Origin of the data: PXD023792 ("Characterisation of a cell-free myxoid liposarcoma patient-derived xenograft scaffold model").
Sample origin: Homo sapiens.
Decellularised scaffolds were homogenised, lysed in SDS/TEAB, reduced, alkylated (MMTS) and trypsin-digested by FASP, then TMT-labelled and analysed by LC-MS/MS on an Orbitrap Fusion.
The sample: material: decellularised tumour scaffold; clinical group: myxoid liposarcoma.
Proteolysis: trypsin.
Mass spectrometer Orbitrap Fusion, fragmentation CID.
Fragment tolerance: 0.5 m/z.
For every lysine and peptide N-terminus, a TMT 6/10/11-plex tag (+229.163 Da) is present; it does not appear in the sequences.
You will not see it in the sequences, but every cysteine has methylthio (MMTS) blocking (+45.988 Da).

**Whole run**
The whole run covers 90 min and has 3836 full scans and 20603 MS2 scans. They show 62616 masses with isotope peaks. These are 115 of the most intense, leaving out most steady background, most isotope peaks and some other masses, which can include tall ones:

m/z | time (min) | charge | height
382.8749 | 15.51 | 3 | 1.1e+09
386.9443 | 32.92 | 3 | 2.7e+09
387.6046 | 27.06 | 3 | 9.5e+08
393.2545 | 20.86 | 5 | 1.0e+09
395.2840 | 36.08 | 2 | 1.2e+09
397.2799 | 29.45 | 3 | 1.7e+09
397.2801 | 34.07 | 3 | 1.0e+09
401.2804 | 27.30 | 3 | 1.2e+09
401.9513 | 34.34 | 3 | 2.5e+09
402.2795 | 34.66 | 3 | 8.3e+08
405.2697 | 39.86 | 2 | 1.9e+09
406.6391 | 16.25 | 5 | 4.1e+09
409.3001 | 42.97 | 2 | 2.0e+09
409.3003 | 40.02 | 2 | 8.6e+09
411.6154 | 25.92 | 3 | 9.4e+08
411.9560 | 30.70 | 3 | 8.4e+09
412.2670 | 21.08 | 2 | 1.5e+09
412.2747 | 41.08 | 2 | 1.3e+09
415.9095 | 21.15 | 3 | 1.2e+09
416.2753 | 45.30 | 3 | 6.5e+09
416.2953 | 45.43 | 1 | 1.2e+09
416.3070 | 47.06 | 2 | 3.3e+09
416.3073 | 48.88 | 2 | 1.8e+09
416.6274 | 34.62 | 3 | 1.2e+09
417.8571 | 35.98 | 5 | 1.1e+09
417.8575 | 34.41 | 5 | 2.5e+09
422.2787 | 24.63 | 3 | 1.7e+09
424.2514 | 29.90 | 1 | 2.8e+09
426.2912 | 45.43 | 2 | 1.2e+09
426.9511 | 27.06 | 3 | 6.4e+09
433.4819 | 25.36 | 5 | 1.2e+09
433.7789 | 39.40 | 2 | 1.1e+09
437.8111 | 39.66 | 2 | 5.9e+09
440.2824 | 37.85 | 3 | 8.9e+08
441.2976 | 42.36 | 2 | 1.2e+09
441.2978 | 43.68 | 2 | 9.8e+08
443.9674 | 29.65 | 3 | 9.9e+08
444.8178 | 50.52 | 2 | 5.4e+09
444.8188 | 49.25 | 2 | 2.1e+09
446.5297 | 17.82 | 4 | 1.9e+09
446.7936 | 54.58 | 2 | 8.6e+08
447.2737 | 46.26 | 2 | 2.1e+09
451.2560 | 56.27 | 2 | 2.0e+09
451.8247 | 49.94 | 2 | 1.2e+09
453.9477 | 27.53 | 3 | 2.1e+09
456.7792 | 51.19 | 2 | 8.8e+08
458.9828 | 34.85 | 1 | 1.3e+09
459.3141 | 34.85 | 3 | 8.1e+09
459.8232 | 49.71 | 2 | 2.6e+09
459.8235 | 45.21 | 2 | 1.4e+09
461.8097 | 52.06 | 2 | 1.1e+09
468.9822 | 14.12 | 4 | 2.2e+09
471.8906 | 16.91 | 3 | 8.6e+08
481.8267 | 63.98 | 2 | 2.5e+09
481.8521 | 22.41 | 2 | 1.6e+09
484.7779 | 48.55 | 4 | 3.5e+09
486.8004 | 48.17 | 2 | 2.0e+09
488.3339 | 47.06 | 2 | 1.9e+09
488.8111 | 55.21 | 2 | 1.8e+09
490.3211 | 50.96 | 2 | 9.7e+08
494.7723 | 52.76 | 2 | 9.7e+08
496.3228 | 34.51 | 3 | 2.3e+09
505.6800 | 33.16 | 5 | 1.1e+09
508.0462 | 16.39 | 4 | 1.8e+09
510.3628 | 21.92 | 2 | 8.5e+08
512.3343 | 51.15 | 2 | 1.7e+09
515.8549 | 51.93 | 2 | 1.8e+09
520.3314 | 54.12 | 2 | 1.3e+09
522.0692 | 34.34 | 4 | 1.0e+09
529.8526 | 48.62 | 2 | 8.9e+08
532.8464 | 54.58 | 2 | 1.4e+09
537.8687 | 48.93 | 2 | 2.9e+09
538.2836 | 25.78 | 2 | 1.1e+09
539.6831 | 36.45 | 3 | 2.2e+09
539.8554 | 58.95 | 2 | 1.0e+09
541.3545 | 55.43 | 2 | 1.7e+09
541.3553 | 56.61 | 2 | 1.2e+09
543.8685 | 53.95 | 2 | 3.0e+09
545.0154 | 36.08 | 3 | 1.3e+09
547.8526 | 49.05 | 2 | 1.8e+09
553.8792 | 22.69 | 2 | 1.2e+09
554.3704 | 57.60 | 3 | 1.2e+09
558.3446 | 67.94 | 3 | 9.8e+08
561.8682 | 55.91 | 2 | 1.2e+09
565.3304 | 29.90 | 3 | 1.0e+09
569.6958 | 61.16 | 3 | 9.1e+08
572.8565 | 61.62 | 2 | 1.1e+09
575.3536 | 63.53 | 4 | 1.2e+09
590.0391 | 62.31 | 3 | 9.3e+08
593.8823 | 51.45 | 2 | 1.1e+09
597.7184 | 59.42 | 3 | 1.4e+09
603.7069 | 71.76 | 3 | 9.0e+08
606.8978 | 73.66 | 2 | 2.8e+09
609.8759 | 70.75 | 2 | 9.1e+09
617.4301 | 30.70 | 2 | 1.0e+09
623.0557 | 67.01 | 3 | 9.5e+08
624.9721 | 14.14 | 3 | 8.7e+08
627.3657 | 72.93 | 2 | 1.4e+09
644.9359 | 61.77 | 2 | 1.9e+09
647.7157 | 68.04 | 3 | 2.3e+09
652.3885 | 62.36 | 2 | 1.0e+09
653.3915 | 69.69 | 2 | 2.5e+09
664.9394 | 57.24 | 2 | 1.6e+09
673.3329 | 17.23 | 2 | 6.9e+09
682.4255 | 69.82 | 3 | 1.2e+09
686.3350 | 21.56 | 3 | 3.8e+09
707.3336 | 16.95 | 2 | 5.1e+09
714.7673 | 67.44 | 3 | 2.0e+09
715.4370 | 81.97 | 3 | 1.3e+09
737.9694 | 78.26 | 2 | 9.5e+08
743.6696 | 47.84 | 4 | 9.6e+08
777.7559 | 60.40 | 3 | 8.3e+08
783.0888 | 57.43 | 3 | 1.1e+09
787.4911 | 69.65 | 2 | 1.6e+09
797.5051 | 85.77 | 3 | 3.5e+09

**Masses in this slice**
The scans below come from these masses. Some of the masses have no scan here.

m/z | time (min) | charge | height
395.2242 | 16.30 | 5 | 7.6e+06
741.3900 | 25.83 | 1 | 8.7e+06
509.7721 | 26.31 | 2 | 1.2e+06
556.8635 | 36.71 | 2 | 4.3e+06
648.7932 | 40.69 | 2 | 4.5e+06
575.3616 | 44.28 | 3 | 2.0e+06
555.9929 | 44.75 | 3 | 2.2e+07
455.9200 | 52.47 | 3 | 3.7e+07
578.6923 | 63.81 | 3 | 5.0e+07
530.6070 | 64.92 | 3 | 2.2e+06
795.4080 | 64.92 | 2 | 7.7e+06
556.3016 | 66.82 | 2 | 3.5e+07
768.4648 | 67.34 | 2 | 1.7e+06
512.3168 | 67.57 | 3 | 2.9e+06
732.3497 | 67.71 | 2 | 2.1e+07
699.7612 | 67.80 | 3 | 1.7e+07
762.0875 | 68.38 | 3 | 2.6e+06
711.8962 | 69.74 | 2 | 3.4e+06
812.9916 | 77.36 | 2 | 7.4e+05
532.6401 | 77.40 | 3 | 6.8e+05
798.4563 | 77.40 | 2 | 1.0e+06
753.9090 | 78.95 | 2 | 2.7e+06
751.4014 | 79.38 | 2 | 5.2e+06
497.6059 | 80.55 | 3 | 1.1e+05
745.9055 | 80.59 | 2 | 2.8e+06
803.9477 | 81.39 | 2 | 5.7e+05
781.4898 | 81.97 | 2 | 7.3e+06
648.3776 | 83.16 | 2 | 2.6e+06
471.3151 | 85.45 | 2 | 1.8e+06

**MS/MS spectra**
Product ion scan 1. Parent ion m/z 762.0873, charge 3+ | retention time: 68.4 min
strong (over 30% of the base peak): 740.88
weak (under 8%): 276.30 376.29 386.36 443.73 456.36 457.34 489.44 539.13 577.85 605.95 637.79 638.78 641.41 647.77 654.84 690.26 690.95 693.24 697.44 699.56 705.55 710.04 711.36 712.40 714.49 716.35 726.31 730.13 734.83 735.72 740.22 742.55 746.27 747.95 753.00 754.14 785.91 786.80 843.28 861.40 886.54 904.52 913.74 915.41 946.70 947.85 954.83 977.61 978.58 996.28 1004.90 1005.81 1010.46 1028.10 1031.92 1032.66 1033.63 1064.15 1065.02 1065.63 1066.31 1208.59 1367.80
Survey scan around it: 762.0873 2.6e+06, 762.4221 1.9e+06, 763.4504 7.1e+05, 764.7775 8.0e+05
Top hit: VGVNDFCPTVPKM(+15.99)K (confidence 0.99)
Peak labels: 457.34 -> a3, 714.49 -> b5, 978.58 -> y13++, 977.61 -> y4, 489.44 -> y4++, 785.91 -> y9++, 1010.46 -> b7, 637.79 -> y7++

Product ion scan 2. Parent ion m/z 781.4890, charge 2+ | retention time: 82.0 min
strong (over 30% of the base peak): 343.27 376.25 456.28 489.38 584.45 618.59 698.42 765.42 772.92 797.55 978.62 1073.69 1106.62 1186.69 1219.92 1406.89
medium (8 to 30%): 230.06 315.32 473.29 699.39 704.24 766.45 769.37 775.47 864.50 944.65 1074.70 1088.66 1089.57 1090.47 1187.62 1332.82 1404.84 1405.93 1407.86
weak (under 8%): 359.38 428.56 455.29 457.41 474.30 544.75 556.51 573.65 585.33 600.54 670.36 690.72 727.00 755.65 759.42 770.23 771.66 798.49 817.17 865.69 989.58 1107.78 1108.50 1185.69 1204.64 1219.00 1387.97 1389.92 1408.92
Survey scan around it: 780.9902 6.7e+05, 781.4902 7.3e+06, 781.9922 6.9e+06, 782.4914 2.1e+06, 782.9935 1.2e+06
Top hit: LIQNVFEIK (confidence 0.99)
Peak labels: 772.92 -> prec-H2O++, 765.42 -> y4, 1219.92 -> y8, 489.38 -> y2, 1073.69 -> b7, 376.25 -> y1, 343.27 -> b1, 978.62 -> y6, 797.55 -> b5, 456.28 -> b2, 1106.62 -> y7, 698.42 -> b4, 1186.69 -> b8, 618.59 -> y3, 584.45 -> b3, 944.65 -> b6, 1089.57 -> y7-NH3, 864.50 -> y5, 315.32 -> a1, 1088.66 -> y7-H2O, 1074.70 -> b7 M+1, 1187.62 -> b8 M+1, 1090.47 -> y7-NH3 M+1, 766.45 -> y4 M+1, 699.39 -> b4 M+1, 600.54 -> y3-H2O, 556.51 -> a3, 585.33 -> b3 M+1, 1107.78 -> y7 M+1, 457.41 -> b2 M+1, 359.38 -> y1-NH3, 865.69 -> y5 M+1, 798.49 -> b5 M+1

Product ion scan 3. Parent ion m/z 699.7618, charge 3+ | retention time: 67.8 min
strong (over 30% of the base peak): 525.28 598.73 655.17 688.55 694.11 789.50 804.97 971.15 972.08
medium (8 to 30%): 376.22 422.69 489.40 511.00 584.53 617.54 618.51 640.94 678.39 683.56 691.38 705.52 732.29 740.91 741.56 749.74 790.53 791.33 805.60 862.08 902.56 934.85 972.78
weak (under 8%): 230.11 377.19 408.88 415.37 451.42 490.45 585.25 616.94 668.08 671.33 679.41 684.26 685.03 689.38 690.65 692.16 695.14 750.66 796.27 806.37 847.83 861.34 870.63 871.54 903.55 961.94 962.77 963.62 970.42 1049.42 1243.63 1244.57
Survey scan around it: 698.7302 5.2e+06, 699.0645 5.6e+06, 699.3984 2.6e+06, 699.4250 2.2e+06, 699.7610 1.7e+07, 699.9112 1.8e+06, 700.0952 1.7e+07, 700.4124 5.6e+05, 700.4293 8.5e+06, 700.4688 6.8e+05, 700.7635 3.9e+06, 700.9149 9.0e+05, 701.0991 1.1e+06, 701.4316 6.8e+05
Top hit: QKEGFFLTAQLK (confidence 0.99)
Peak labels: 655.17 -> b7++, 598.73 -> b6++ or y8++, 525.28 -> y7++, 694.11 -> prec-H2O+++, 804.97 -> b10++, 789.50 -> y5, 688.55 -> y4, 617.54 -> y3, 489.40 -> y2, 376.22 -> y1, 740.91 -> b9++, 790.53 -> y5 M+1, 422.69 -> b3++, 902.56 -> y6, 705.52 -> b8++, 618.51 -> y3 M+1, 490.45 -> y2 M+1, 689.38 -> y4 M+1, 870.63 -> y11++, 903.55 -> y6 M+1, 377.19 -> y1 M+1, 451.42 -> b4++

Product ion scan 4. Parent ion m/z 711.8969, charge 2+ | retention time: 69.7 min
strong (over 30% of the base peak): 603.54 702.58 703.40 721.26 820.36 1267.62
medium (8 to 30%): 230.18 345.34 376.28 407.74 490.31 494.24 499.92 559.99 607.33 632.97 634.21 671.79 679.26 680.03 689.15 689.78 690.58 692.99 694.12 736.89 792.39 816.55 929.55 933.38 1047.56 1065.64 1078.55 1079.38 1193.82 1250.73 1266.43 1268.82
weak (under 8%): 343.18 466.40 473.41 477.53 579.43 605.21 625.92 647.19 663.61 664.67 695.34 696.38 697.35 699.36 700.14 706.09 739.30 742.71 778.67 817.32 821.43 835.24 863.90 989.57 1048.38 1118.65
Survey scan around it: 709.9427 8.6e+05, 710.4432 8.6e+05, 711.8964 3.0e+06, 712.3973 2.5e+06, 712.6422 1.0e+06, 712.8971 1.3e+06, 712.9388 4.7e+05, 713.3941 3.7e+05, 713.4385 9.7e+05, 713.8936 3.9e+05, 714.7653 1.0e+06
Top hit: DCLNVLNK (confidence 0.99)
Peak labels: 702.58 -> y4, 603.54 -> y3, 820.36 -> b5, 721.26 -> b4, 490.31 -> y2, 1078.55 -> y7, 345.34 -> b1, 376.28 -> y1, 933.38 -> b6, 816.55 -> y5, 607.33 -> b3, 1047.56 -> b7, 929.55 -> y6, 494.24 -> b2, 792.39 -> a5, 1079.38 -> y7 M+1, 473.41 -> y2-NH3, 579.43 -> a3, 1048.38 -> b7 M+1, 821.43 -> b5 M+1

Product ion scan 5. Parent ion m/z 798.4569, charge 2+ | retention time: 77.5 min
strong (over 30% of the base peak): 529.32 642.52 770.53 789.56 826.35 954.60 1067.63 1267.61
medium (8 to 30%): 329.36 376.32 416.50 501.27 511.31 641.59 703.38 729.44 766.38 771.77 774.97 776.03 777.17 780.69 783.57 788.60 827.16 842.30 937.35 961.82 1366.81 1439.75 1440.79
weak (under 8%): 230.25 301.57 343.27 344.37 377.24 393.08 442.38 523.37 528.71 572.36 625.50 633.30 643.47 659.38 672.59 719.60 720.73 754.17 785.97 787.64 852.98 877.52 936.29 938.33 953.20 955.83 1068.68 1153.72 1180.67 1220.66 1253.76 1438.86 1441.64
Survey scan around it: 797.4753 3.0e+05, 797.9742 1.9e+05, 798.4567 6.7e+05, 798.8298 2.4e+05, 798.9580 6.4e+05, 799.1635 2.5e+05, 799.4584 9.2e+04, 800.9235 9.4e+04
Top hit: VSIIQPGCFK (confidence 0.99)
Peak labels: 826.35 -> y5, 770.53 -> b5, 789.56 -> prec-H2O++, 642.52 -> b4, 1067.63 -> y7, 529.32 -> b3, 954.60 -> y6, 1267.61 -> y9, 416.50 -> b2, 376.32 -> y1, 329.36 -> b1, 827.16 -> y5 M+1, 729.44 -> y4, 501.27 -> a3, 511.31 -> b3-H2O, 1068.68 -> y7 M+1, 1180.67 -> y8, 1220.66 -> b9, 643.47 -> b4 M+1, 672.59 -> y3, 377.24 -> y1 M+1, 523.37 -> y2

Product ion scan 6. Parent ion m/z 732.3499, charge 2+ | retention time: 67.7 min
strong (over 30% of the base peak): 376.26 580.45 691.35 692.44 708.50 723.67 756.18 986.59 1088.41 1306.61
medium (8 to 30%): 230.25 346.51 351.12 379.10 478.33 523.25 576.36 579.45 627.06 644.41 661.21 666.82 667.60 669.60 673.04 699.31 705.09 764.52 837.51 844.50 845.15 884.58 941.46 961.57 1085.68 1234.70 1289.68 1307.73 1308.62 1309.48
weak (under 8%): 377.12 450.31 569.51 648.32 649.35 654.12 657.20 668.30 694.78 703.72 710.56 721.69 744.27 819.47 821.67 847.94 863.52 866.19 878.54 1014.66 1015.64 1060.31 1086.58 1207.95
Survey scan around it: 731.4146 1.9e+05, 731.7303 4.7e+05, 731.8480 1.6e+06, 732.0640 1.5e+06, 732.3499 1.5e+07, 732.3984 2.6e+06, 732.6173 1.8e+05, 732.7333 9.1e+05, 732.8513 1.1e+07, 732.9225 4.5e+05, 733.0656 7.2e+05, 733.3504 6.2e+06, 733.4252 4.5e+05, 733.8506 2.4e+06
Top hit: CVCEQGFK (confidence 0.99)
Peak labels: 723.67 -> prec-H2O++, 708.50 -> y4, 1088.41 -> b7, 986.59 -> y6, 756.18 -> b4, 376.26 -> y1, 580.45 -> y3, 379.10 -> b1, 884.58 -> b5, 478.33 -> b2, 627.06 -> b3, 941.46 -> b6, 351.12 -> a1, 837.51 -> y5, 523.25 -> y2, 1085.68 -> y7, 450.31 -> a2, 819.47 -> y5-H2O, 1086.58 -> y7 M+1, 377.12 -> y1 M+1

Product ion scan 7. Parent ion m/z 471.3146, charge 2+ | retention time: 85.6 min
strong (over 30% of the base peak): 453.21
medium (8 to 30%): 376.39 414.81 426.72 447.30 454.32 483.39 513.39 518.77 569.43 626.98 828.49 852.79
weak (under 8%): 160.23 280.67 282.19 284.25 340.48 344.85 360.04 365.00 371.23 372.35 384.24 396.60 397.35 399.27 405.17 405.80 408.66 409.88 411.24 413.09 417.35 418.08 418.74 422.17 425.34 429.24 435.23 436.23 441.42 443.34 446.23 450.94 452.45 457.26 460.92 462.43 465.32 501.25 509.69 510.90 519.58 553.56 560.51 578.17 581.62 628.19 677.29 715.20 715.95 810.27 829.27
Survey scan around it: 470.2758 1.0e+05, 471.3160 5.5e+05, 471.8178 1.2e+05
Top hit: no peptide assigned

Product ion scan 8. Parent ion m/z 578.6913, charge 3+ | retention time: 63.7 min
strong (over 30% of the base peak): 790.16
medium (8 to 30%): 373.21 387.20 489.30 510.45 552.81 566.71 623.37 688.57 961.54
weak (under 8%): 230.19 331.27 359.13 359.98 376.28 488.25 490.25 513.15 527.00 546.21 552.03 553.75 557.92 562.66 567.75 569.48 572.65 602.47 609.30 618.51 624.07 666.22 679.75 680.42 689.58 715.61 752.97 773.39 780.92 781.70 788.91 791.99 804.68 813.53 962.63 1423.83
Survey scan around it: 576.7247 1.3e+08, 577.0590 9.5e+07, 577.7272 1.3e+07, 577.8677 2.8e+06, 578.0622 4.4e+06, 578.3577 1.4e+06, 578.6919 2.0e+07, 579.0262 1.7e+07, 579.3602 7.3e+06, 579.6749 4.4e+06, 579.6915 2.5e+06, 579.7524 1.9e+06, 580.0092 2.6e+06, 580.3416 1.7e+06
Top hit: EGKPCIIIK (confidence 0.99)
Peak labels: 387.20 -> b3++, 623.37 -> b7++, 566.71 -> b6++, 688.57 -> y8++, 489.30 -> y2, 961.54 -> y6, 510.45 -> b5++, 602.47 -> y3, 376.28 -> y1, 572.65 -> prec-H2O+++, 962.63 -> y6 M+1, 715.61 -> y4, 773.39 -> b3, 490.25 -> y2 M+1

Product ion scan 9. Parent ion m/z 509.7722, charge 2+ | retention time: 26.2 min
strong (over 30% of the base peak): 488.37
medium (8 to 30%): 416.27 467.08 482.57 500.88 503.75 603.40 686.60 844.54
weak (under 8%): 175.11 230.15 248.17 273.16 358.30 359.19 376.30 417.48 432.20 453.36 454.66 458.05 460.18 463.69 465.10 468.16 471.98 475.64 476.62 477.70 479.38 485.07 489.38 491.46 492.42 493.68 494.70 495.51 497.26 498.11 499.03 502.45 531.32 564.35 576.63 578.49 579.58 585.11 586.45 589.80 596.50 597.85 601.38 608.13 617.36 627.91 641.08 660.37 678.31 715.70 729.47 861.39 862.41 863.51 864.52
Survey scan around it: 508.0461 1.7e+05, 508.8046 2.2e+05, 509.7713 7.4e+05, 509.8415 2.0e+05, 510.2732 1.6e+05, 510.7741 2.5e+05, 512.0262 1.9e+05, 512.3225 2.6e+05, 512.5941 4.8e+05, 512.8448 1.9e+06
Top hit: EGDELAR (confidence 0.75); TEAESPR (confidence 0.05)
The evidence is split between these peptides.
Peak labels, taking the likeliest candidate: 488.37 -> y4, 844.54 -> b6, 500.88 -> prec-H2O++, 603.40 -> y5, 416.27 -> b2, 175.11 -> y1, 531.32 -> b3, 489.38 -> y4 M+1

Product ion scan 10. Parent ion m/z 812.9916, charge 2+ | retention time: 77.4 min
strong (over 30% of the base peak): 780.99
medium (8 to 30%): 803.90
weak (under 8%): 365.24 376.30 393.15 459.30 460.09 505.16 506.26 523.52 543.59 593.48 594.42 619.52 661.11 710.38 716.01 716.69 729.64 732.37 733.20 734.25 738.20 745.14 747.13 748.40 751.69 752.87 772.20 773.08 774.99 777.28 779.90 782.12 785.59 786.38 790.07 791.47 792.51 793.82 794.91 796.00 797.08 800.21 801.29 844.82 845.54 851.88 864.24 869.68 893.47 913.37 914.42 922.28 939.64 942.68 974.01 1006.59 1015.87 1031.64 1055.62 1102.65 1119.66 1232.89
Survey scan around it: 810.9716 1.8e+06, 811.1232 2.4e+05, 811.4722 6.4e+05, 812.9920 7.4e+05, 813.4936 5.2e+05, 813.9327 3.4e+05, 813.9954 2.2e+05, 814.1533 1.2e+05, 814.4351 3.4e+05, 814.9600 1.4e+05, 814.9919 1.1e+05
Top hit: YLILLQEM(+15.99)K (confidence 0.99)
Peak labels: 803.90 -> prec-H2O++, 845.54 -> b5, 732.37 -> b4, 619.52 -> b3, 1006.59 -> y6, 393.15 -> b1, 376.30 -> y1, 1119.66 -> y7, 733.20 -> b4 M+1

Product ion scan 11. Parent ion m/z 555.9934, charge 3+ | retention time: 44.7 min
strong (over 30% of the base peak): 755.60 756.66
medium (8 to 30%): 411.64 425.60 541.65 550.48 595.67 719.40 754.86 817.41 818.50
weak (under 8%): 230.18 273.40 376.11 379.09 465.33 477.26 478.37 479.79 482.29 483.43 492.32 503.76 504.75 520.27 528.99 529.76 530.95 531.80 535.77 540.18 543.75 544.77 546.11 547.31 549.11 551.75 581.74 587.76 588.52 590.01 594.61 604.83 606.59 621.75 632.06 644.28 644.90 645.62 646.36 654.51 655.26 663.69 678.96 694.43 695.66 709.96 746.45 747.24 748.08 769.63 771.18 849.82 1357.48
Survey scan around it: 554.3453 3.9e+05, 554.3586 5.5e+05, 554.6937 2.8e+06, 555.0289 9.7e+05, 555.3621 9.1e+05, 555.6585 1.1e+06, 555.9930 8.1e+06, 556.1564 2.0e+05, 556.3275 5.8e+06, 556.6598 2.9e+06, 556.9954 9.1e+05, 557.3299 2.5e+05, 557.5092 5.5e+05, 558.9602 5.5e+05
Top hit: CIKPNETK (confidence 0.95)
Peak labels: 425.60 -> b3++, 595.67 -> b6++, 817.41 -> y5, 477.26 -> y2, 530.95 -> b5++, 644.28 -> y7++, 587.76 -> y6++, 379.09 -> b1, 478.37 -> y2 M+1, 492.32 -> b2

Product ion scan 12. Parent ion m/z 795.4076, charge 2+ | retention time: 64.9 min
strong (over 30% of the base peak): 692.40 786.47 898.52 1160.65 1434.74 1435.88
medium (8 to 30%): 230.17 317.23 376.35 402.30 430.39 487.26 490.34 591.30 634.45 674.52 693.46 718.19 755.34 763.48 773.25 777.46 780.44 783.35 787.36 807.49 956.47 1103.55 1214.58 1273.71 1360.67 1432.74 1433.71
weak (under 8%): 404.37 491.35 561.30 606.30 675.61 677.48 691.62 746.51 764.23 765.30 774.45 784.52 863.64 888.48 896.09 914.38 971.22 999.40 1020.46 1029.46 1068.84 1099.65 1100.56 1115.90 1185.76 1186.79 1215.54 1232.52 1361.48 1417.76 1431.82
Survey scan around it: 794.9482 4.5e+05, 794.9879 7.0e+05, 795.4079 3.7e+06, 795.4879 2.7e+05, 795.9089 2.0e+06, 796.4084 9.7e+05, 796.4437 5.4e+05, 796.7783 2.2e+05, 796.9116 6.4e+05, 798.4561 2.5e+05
Top hit: SLGFCDTTNK (confidence 0.99)
Peak labels: 898.52 -> b6, 786.47 -> prec-H2O++, 692.40 -> y4, 1160.65 -> y8, 1273.71 -> y9, 956.47 -> y6, 490.34 -> y2, 430.39 -> b2, 755.34 -> a5, 1214.58 -> b9, 634.45 -> b4, 317.23 -> b1, 376.35 -> y1, 591.30 -> y3, 487.26 -> b3, 783.35 -> b5, 693.46 -> y4 M+1, 1103.55 -> y7, 402.30 -> a2, 807.49 -> y5, 674.52 -> y4-H2O, 999.40 -> b7, 1100.56 -> b8, 606.30 -> a4, 1215.54 -> b9 M+1, 491.35 -> y2 M+1, 784.52 -> b5 M+1, 675.61 -> y4-H2O M+1, 404.37 -> y5++

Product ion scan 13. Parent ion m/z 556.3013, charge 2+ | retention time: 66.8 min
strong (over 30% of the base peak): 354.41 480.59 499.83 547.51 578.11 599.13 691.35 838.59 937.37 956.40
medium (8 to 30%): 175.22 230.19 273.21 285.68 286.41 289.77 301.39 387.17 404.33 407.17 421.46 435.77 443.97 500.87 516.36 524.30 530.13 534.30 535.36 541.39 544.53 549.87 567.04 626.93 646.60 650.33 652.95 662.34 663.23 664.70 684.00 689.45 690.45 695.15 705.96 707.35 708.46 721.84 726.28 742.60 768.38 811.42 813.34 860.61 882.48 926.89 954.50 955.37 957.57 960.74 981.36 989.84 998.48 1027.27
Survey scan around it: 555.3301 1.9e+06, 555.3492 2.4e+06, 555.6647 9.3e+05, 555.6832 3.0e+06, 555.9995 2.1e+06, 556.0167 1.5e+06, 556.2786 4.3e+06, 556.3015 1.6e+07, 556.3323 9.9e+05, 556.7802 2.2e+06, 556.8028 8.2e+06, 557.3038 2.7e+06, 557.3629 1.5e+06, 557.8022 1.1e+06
Top hit: ACQIFVR (confidence 0.99)
Peak labels: 838.59 -> b5, 691.35 -> b4, 547.51 -> prec-H2O++, 937.37 -> b6, 578.11 -> b3, 662.34 -> y5, 811.42 -> y6, 404.33 -> y3-NH3, 301.39 -> b1, 534.30 -> y4, 175.22 -> y1, 273.21 -> a1, 663.23 -> y5 M+1

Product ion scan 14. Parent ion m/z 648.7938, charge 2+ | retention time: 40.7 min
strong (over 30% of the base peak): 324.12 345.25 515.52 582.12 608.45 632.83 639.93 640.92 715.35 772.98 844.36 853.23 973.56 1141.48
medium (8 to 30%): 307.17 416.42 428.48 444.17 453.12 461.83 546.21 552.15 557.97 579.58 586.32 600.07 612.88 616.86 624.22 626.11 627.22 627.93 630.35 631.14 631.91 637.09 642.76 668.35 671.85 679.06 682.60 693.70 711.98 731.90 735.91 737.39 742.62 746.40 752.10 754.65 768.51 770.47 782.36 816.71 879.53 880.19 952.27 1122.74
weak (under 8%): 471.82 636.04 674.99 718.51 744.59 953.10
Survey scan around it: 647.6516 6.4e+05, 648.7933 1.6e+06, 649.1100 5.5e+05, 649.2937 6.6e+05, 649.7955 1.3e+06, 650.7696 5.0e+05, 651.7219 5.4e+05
Top hit: DVAAEEECR (confidence 0.99)
Peak labels: 973.56 -> b7, 324.12 -> y2, 844.36 -> b6, 639.93 -> prec-H2O++, 715.35 -> b5, 582.12 -> y4, 345.25 -> b1, 515.52 -> b3, 853.23 -> y7, 586.32 -> b4, 453.12 -> y3, 952.27 -> y8, 444.17 -> b2, 782.36 -> y6, 416.42 -> a2, 953.10 -> y8 M+1

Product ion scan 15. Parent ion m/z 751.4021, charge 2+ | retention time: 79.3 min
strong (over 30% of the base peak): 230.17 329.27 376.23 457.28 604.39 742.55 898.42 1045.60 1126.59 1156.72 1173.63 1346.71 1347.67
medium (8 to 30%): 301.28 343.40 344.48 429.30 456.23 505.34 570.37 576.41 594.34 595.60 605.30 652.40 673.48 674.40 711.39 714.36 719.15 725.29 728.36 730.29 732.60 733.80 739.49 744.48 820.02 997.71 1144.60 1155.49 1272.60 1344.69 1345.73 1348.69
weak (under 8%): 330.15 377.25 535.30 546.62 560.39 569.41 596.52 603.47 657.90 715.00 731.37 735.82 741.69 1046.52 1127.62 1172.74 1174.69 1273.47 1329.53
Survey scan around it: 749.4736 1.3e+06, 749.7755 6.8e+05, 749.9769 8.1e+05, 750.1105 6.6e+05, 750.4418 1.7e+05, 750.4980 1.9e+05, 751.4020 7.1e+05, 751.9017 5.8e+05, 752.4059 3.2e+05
Top hit: VQFCPFEK (confidence 0.98)
Peak labels: 457.28 -> b2, 898.42 -> y5, 742.55 -> prec-H2O++, 604.39 -> b3, 376.23 -> y1, 1173.63 -> y7, 1045.60 -> y6, 329.27 -> b1, 1126.59 -> b7, 505.34 -> y2, 301.28 -> a1, 576.41 -> a3, 652.40 -> y3, 605.30 -> b3 M+1, 429.30 -> a2, 1155.49 -> y7-H2O, 1046.52 -> y6 M+1, 377.25 -> y1 M+1, 1174.69 -> y7 M+1, 1127.62 -> b7 M+1

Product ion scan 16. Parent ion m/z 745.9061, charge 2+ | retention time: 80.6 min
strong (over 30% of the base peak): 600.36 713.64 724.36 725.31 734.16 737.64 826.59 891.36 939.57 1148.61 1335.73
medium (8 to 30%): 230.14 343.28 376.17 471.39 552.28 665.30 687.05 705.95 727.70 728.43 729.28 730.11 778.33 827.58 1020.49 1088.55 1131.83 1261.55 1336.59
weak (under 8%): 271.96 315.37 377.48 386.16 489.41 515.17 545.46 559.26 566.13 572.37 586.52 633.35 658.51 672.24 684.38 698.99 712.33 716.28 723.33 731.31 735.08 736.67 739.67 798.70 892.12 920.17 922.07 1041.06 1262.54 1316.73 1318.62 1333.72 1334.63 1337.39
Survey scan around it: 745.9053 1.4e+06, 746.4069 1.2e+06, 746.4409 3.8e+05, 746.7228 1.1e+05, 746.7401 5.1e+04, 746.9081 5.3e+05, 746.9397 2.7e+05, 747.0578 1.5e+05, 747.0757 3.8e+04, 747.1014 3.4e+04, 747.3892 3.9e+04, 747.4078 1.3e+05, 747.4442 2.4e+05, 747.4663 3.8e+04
Top hit: LQELLLCNNR (confidence 0.99)
Peak labels: 713.64 -> b4, 826.59 -> b5, 600.36 -> b3, 1148.61 -> y9, 939.57 -> b6, 891.36 -> y7, 343.28 -> b1, 778.33 -> y6, 1020.49 -> y8, 665.30 -> y5, 552.28 -> y4, 1088.55 -> b7, 471.39 -> b2, 827.58 -> b5 M+1, 1316.73 -> b9, 315.37 -> a1, 572.37 -> a3, 386.16 -> y3-NH3

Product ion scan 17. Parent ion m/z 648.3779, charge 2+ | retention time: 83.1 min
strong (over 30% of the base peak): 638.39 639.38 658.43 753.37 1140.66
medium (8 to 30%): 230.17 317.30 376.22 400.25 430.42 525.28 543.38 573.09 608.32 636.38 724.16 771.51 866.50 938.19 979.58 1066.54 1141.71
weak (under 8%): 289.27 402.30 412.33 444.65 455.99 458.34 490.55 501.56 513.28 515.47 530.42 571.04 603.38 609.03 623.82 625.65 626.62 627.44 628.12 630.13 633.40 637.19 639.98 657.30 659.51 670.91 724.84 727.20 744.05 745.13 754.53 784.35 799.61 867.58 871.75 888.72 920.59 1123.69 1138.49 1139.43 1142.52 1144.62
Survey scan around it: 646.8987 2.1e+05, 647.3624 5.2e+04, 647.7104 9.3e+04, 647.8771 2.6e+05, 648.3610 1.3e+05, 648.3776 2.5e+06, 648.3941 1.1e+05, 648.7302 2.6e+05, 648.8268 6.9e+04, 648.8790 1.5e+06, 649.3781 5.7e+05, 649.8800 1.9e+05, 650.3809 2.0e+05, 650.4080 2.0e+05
Top hit: SLLDICK (confidence 0.99)
Peak labels: 638.39 -> y3, 658.43 -> b4, 753.37 -> y4, 543.38 -> b3, 866.50 -> y5, 430.42 -> b2, 525.28 -> y2, 771.51 -> b5, 317.30 -> b1, 979.58 -> y6, 376.22 -> y1, 659.51 -> b4 M+1, 920.59 -> b6, 754.53 -> y4 M+1, 402.30 -> a2, 515.47 -> a3, 289.27 -> a1, 412.33 -> b2-H2O, 867.58 -> y5 M+1

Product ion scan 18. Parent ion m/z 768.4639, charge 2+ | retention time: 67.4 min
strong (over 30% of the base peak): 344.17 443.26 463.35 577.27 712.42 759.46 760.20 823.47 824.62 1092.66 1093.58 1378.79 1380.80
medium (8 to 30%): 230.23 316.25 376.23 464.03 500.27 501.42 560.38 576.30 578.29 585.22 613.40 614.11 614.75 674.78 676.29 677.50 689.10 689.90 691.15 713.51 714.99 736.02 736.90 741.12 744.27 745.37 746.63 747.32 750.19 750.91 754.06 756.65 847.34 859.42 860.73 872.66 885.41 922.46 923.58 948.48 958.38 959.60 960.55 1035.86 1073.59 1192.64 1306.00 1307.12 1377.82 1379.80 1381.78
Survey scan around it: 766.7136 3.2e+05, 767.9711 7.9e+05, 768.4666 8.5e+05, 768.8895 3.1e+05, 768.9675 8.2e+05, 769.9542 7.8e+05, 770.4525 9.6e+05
Top hit: NVGLVFVN(+0.98)SK (confidence 0.90)
Peak labels: 759.46 -> prec-H2O++, 712.42 -> b5, 824.62 -> y5, 463.35 -> y2, 443.26 -> b2, 344.17 -> b1, 1093.58 -> y8, 613.40 -> b4, 500.27 -> b3, 713.51 -> b5 M+1, 859.42 -> b6, 376.23 -> y1, 578.29 -> y3, 1192.64 -> y9, 1073.59 -> b8, 316.25 -> a1

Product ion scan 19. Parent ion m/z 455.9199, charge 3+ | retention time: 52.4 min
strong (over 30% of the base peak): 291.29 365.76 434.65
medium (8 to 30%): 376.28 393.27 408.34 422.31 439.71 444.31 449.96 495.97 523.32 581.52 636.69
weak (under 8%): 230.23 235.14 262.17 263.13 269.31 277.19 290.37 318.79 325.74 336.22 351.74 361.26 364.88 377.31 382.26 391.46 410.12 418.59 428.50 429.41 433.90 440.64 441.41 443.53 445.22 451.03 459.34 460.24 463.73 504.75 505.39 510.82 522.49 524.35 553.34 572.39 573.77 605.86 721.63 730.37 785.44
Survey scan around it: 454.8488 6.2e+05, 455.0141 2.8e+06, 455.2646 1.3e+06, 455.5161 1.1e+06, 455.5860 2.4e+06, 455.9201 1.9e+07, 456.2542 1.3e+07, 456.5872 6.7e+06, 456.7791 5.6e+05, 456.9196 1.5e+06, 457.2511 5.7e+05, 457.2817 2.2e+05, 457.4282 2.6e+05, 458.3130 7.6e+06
Top hit: TLHCLM(+15.99)K (confidence 0.99)
Peak labels: 365.76 -> b4++, 291.29 -> b3++, 523.32 -> y2, 581.52 -> b3, 422.31 -> b5++, 376.28 -> y1, 449.96 -> prec-H2O+++, 393.27 -> y4++, 444.31 -> b2, 495.97 -> b6++, 318.79 -> y3++, 785.44 -> y4, 524.35 -> y2 M+1, 262.17 -> y2++, 730.37 -> b4, 553.34 -> a3, 445.22 -> b2 M+1, 377.31 -> y1 M+1

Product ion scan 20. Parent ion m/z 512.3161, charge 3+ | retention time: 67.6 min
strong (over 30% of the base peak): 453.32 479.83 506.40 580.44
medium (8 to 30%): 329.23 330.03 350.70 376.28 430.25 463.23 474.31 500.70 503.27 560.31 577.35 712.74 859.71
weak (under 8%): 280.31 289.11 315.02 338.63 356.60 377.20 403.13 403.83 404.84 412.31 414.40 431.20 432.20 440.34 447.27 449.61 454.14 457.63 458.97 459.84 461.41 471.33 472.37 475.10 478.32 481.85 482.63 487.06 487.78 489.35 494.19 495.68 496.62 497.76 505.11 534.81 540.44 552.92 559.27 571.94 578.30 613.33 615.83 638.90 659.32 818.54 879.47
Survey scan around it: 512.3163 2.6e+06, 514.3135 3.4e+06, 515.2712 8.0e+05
Against scan 18, the neutral mass is about 0.99 Da lighter. Shared peaks include that scan's b4, b5, b6, y1 and y2.
Top hit: NVGLVFVNSK (confidence 0.99)
Peak labels: 479.83 -> b7++, 506.40 -> prec-H2O+++, 580.44 -> b9++, 430.25 -> b6++, 577.35 -> y3, 712.74 -> b5, 376.28 -> y1, 859.71 -> b6, 463.23 -> y2, 560.31 -> y3-NH3, 578.30 -> y3 M+1, 472.37 -> a3, 377.20 -> y1 M+1, 613.33 -> b4

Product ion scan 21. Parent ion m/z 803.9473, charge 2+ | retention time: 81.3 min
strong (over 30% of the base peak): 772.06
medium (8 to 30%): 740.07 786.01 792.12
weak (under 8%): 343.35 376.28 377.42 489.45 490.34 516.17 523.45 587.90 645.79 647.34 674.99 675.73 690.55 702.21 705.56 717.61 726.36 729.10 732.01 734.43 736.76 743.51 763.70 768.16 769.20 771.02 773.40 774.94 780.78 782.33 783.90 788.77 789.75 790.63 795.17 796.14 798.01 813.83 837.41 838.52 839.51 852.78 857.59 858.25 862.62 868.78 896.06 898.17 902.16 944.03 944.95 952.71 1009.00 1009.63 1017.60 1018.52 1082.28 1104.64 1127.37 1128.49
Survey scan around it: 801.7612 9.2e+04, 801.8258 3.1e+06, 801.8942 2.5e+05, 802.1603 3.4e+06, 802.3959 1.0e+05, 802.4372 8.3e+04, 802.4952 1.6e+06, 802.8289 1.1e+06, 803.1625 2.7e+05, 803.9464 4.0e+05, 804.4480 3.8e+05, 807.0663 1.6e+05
Top hit: LM(+15.99)VLVNAVEM(+15.99)AR (confidence 0.55); LFQSNDQTLRR (confidence 0.05)
The evidence is split between these peptides.
Peak labels, taking the likeliest candidate: none made

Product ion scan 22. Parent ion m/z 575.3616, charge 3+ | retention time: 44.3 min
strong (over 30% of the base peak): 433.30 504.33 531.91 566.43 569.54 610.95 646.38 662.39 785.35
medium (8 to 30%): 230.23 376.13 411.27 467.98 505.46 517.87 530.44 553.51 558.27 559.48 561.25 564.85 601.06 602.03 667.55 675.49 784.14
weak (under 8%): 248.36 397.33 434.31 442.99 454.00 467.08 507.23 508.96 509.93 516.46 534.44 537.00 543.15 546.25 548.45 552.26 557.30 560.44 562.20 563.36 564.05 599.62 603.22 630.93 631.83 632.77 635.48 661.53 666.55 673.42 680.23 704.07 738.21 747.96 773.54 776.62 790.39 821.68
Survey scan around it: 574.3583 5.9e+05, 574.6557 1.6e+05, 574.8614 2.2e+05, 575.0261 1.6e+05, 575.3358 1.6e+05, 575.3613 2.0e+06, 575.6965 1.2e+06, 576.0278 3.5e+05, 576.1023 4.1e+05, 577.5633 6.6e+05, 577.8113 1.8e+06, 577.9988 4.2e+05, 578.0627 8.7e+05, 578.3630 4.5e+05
Top hit: KYALQSAAGK (confidence 0.99)
Peak labels: 531.91 -> b5++, 566.43 -> b6-H2O++, 610.95 -> b7++, 646.38 -> b8++, 662.39 -> y5, 433.30 -> y2, 504.33 -> y3, 411.27 -> b3++, 467.98 -> b4++, 602.03 -> b7-H2O++, 559.48 -> a1, 376.13 -> y1, 558.27 -> y4-NH3, 505.46 -> y3 M+1, 790.39 -> y6, 434.31 -> y2 M+1

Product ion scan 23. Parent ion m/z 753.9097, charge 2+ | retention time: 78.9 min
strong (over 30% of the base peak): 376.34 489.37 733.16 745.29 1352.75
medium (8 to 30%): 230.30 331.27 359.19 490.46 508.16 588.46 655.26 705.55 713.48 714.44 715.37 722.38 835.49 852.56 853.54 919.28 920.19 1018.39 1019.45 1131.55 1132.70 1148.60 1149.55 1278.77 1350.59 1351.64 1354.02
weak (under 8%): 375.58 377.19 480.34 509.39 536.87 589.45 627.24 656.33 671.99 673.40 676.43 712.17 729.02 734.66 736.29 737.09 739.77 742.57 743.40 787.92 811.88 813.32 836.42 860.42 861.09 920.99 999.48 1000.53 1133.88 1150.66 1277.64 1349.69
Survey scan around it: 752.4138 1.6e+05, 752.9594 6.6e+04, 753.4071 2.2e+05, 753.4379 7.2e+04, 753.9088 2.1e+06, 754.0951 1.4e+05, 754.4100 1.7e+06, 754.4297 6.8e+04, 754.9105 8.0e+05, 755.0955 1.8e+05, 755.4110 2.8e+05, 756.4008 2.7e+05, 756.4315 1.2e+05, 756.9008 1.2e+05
Top hit: ECFTYVLK (confidence 0.99)
Peak labels: 745.29 -> prec-H2O++, 489.37 -> y2, 376.34 -> y1 or y4++, 588.46 -> y3, 655.26 -> b3, 1018.39 -> b6, 359.19 -> b1, 919.28 -> b5, 508.16 -> b2, 1131.55 -> b7, 331.27 -> a1, 852.56 -> y5, 1148.60 -> y7, 835.49 -> y5-NH3, 1000.53 -> b6-H2O, 999.48 -> y6, 656.33 -> b3 M+1, 627.24 -> a3, 589.45 -> y3 M+1, 480.34 -> a2, 836.42 -> y5-NH3 M+1

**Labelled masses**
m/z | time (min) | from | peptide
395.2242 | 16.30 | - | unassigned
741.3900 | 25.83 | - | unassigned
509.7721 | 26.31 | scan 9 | EGDELAR (uncertain)
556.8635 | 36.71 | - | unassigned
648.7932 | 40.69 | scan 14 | DVAAEEECR
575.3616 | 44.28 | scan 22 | KYALQSAAGK
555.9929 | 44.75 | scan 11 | CIKPNETK
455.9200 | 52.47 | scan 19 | TLHCLM(+15.99)K
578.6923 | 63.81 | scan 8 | EGKPCIIIK
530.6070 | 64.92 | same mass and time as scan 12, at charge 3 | SLGFCDTTNK
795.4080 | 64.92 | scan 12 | SLGFCDTTNK
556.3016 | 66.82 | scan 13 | ACQIFVR
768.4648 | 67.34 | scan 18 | NVGLVFVN(+0.98)SK
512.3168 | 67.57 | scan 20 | NVGLVFVNSK
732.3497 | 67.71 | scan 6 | CVCEQGFK
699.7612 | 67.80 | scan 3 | QKEGFFLTAQLK
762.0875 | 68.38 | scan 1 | VGVNDFCPTVPKM(+15.99)K
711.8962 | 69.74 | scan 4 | DCLNVLNK
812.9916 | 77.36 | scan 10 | YLILLQEM(+15.99)K
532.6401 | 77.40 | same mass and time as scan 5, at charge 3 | VSIIQPGCFK
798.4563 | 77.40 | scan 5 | VSIIQPGCFK
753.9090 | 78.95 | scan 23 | ECFTYVLK
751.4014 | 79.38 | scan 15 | VQFCPFEK
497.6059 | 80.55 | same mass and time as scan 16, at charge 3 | LQELLLCNNR
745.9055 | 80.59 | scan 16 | LQELLLCNNR
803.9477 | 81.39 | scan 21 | LM(+15.99)VLVNAVEM(+15.99)AR (uncertain)
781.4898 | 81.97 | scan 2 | LIQNVFEIK
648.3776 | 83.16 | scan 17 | SLLDICK
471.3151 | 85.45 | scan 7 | unassigned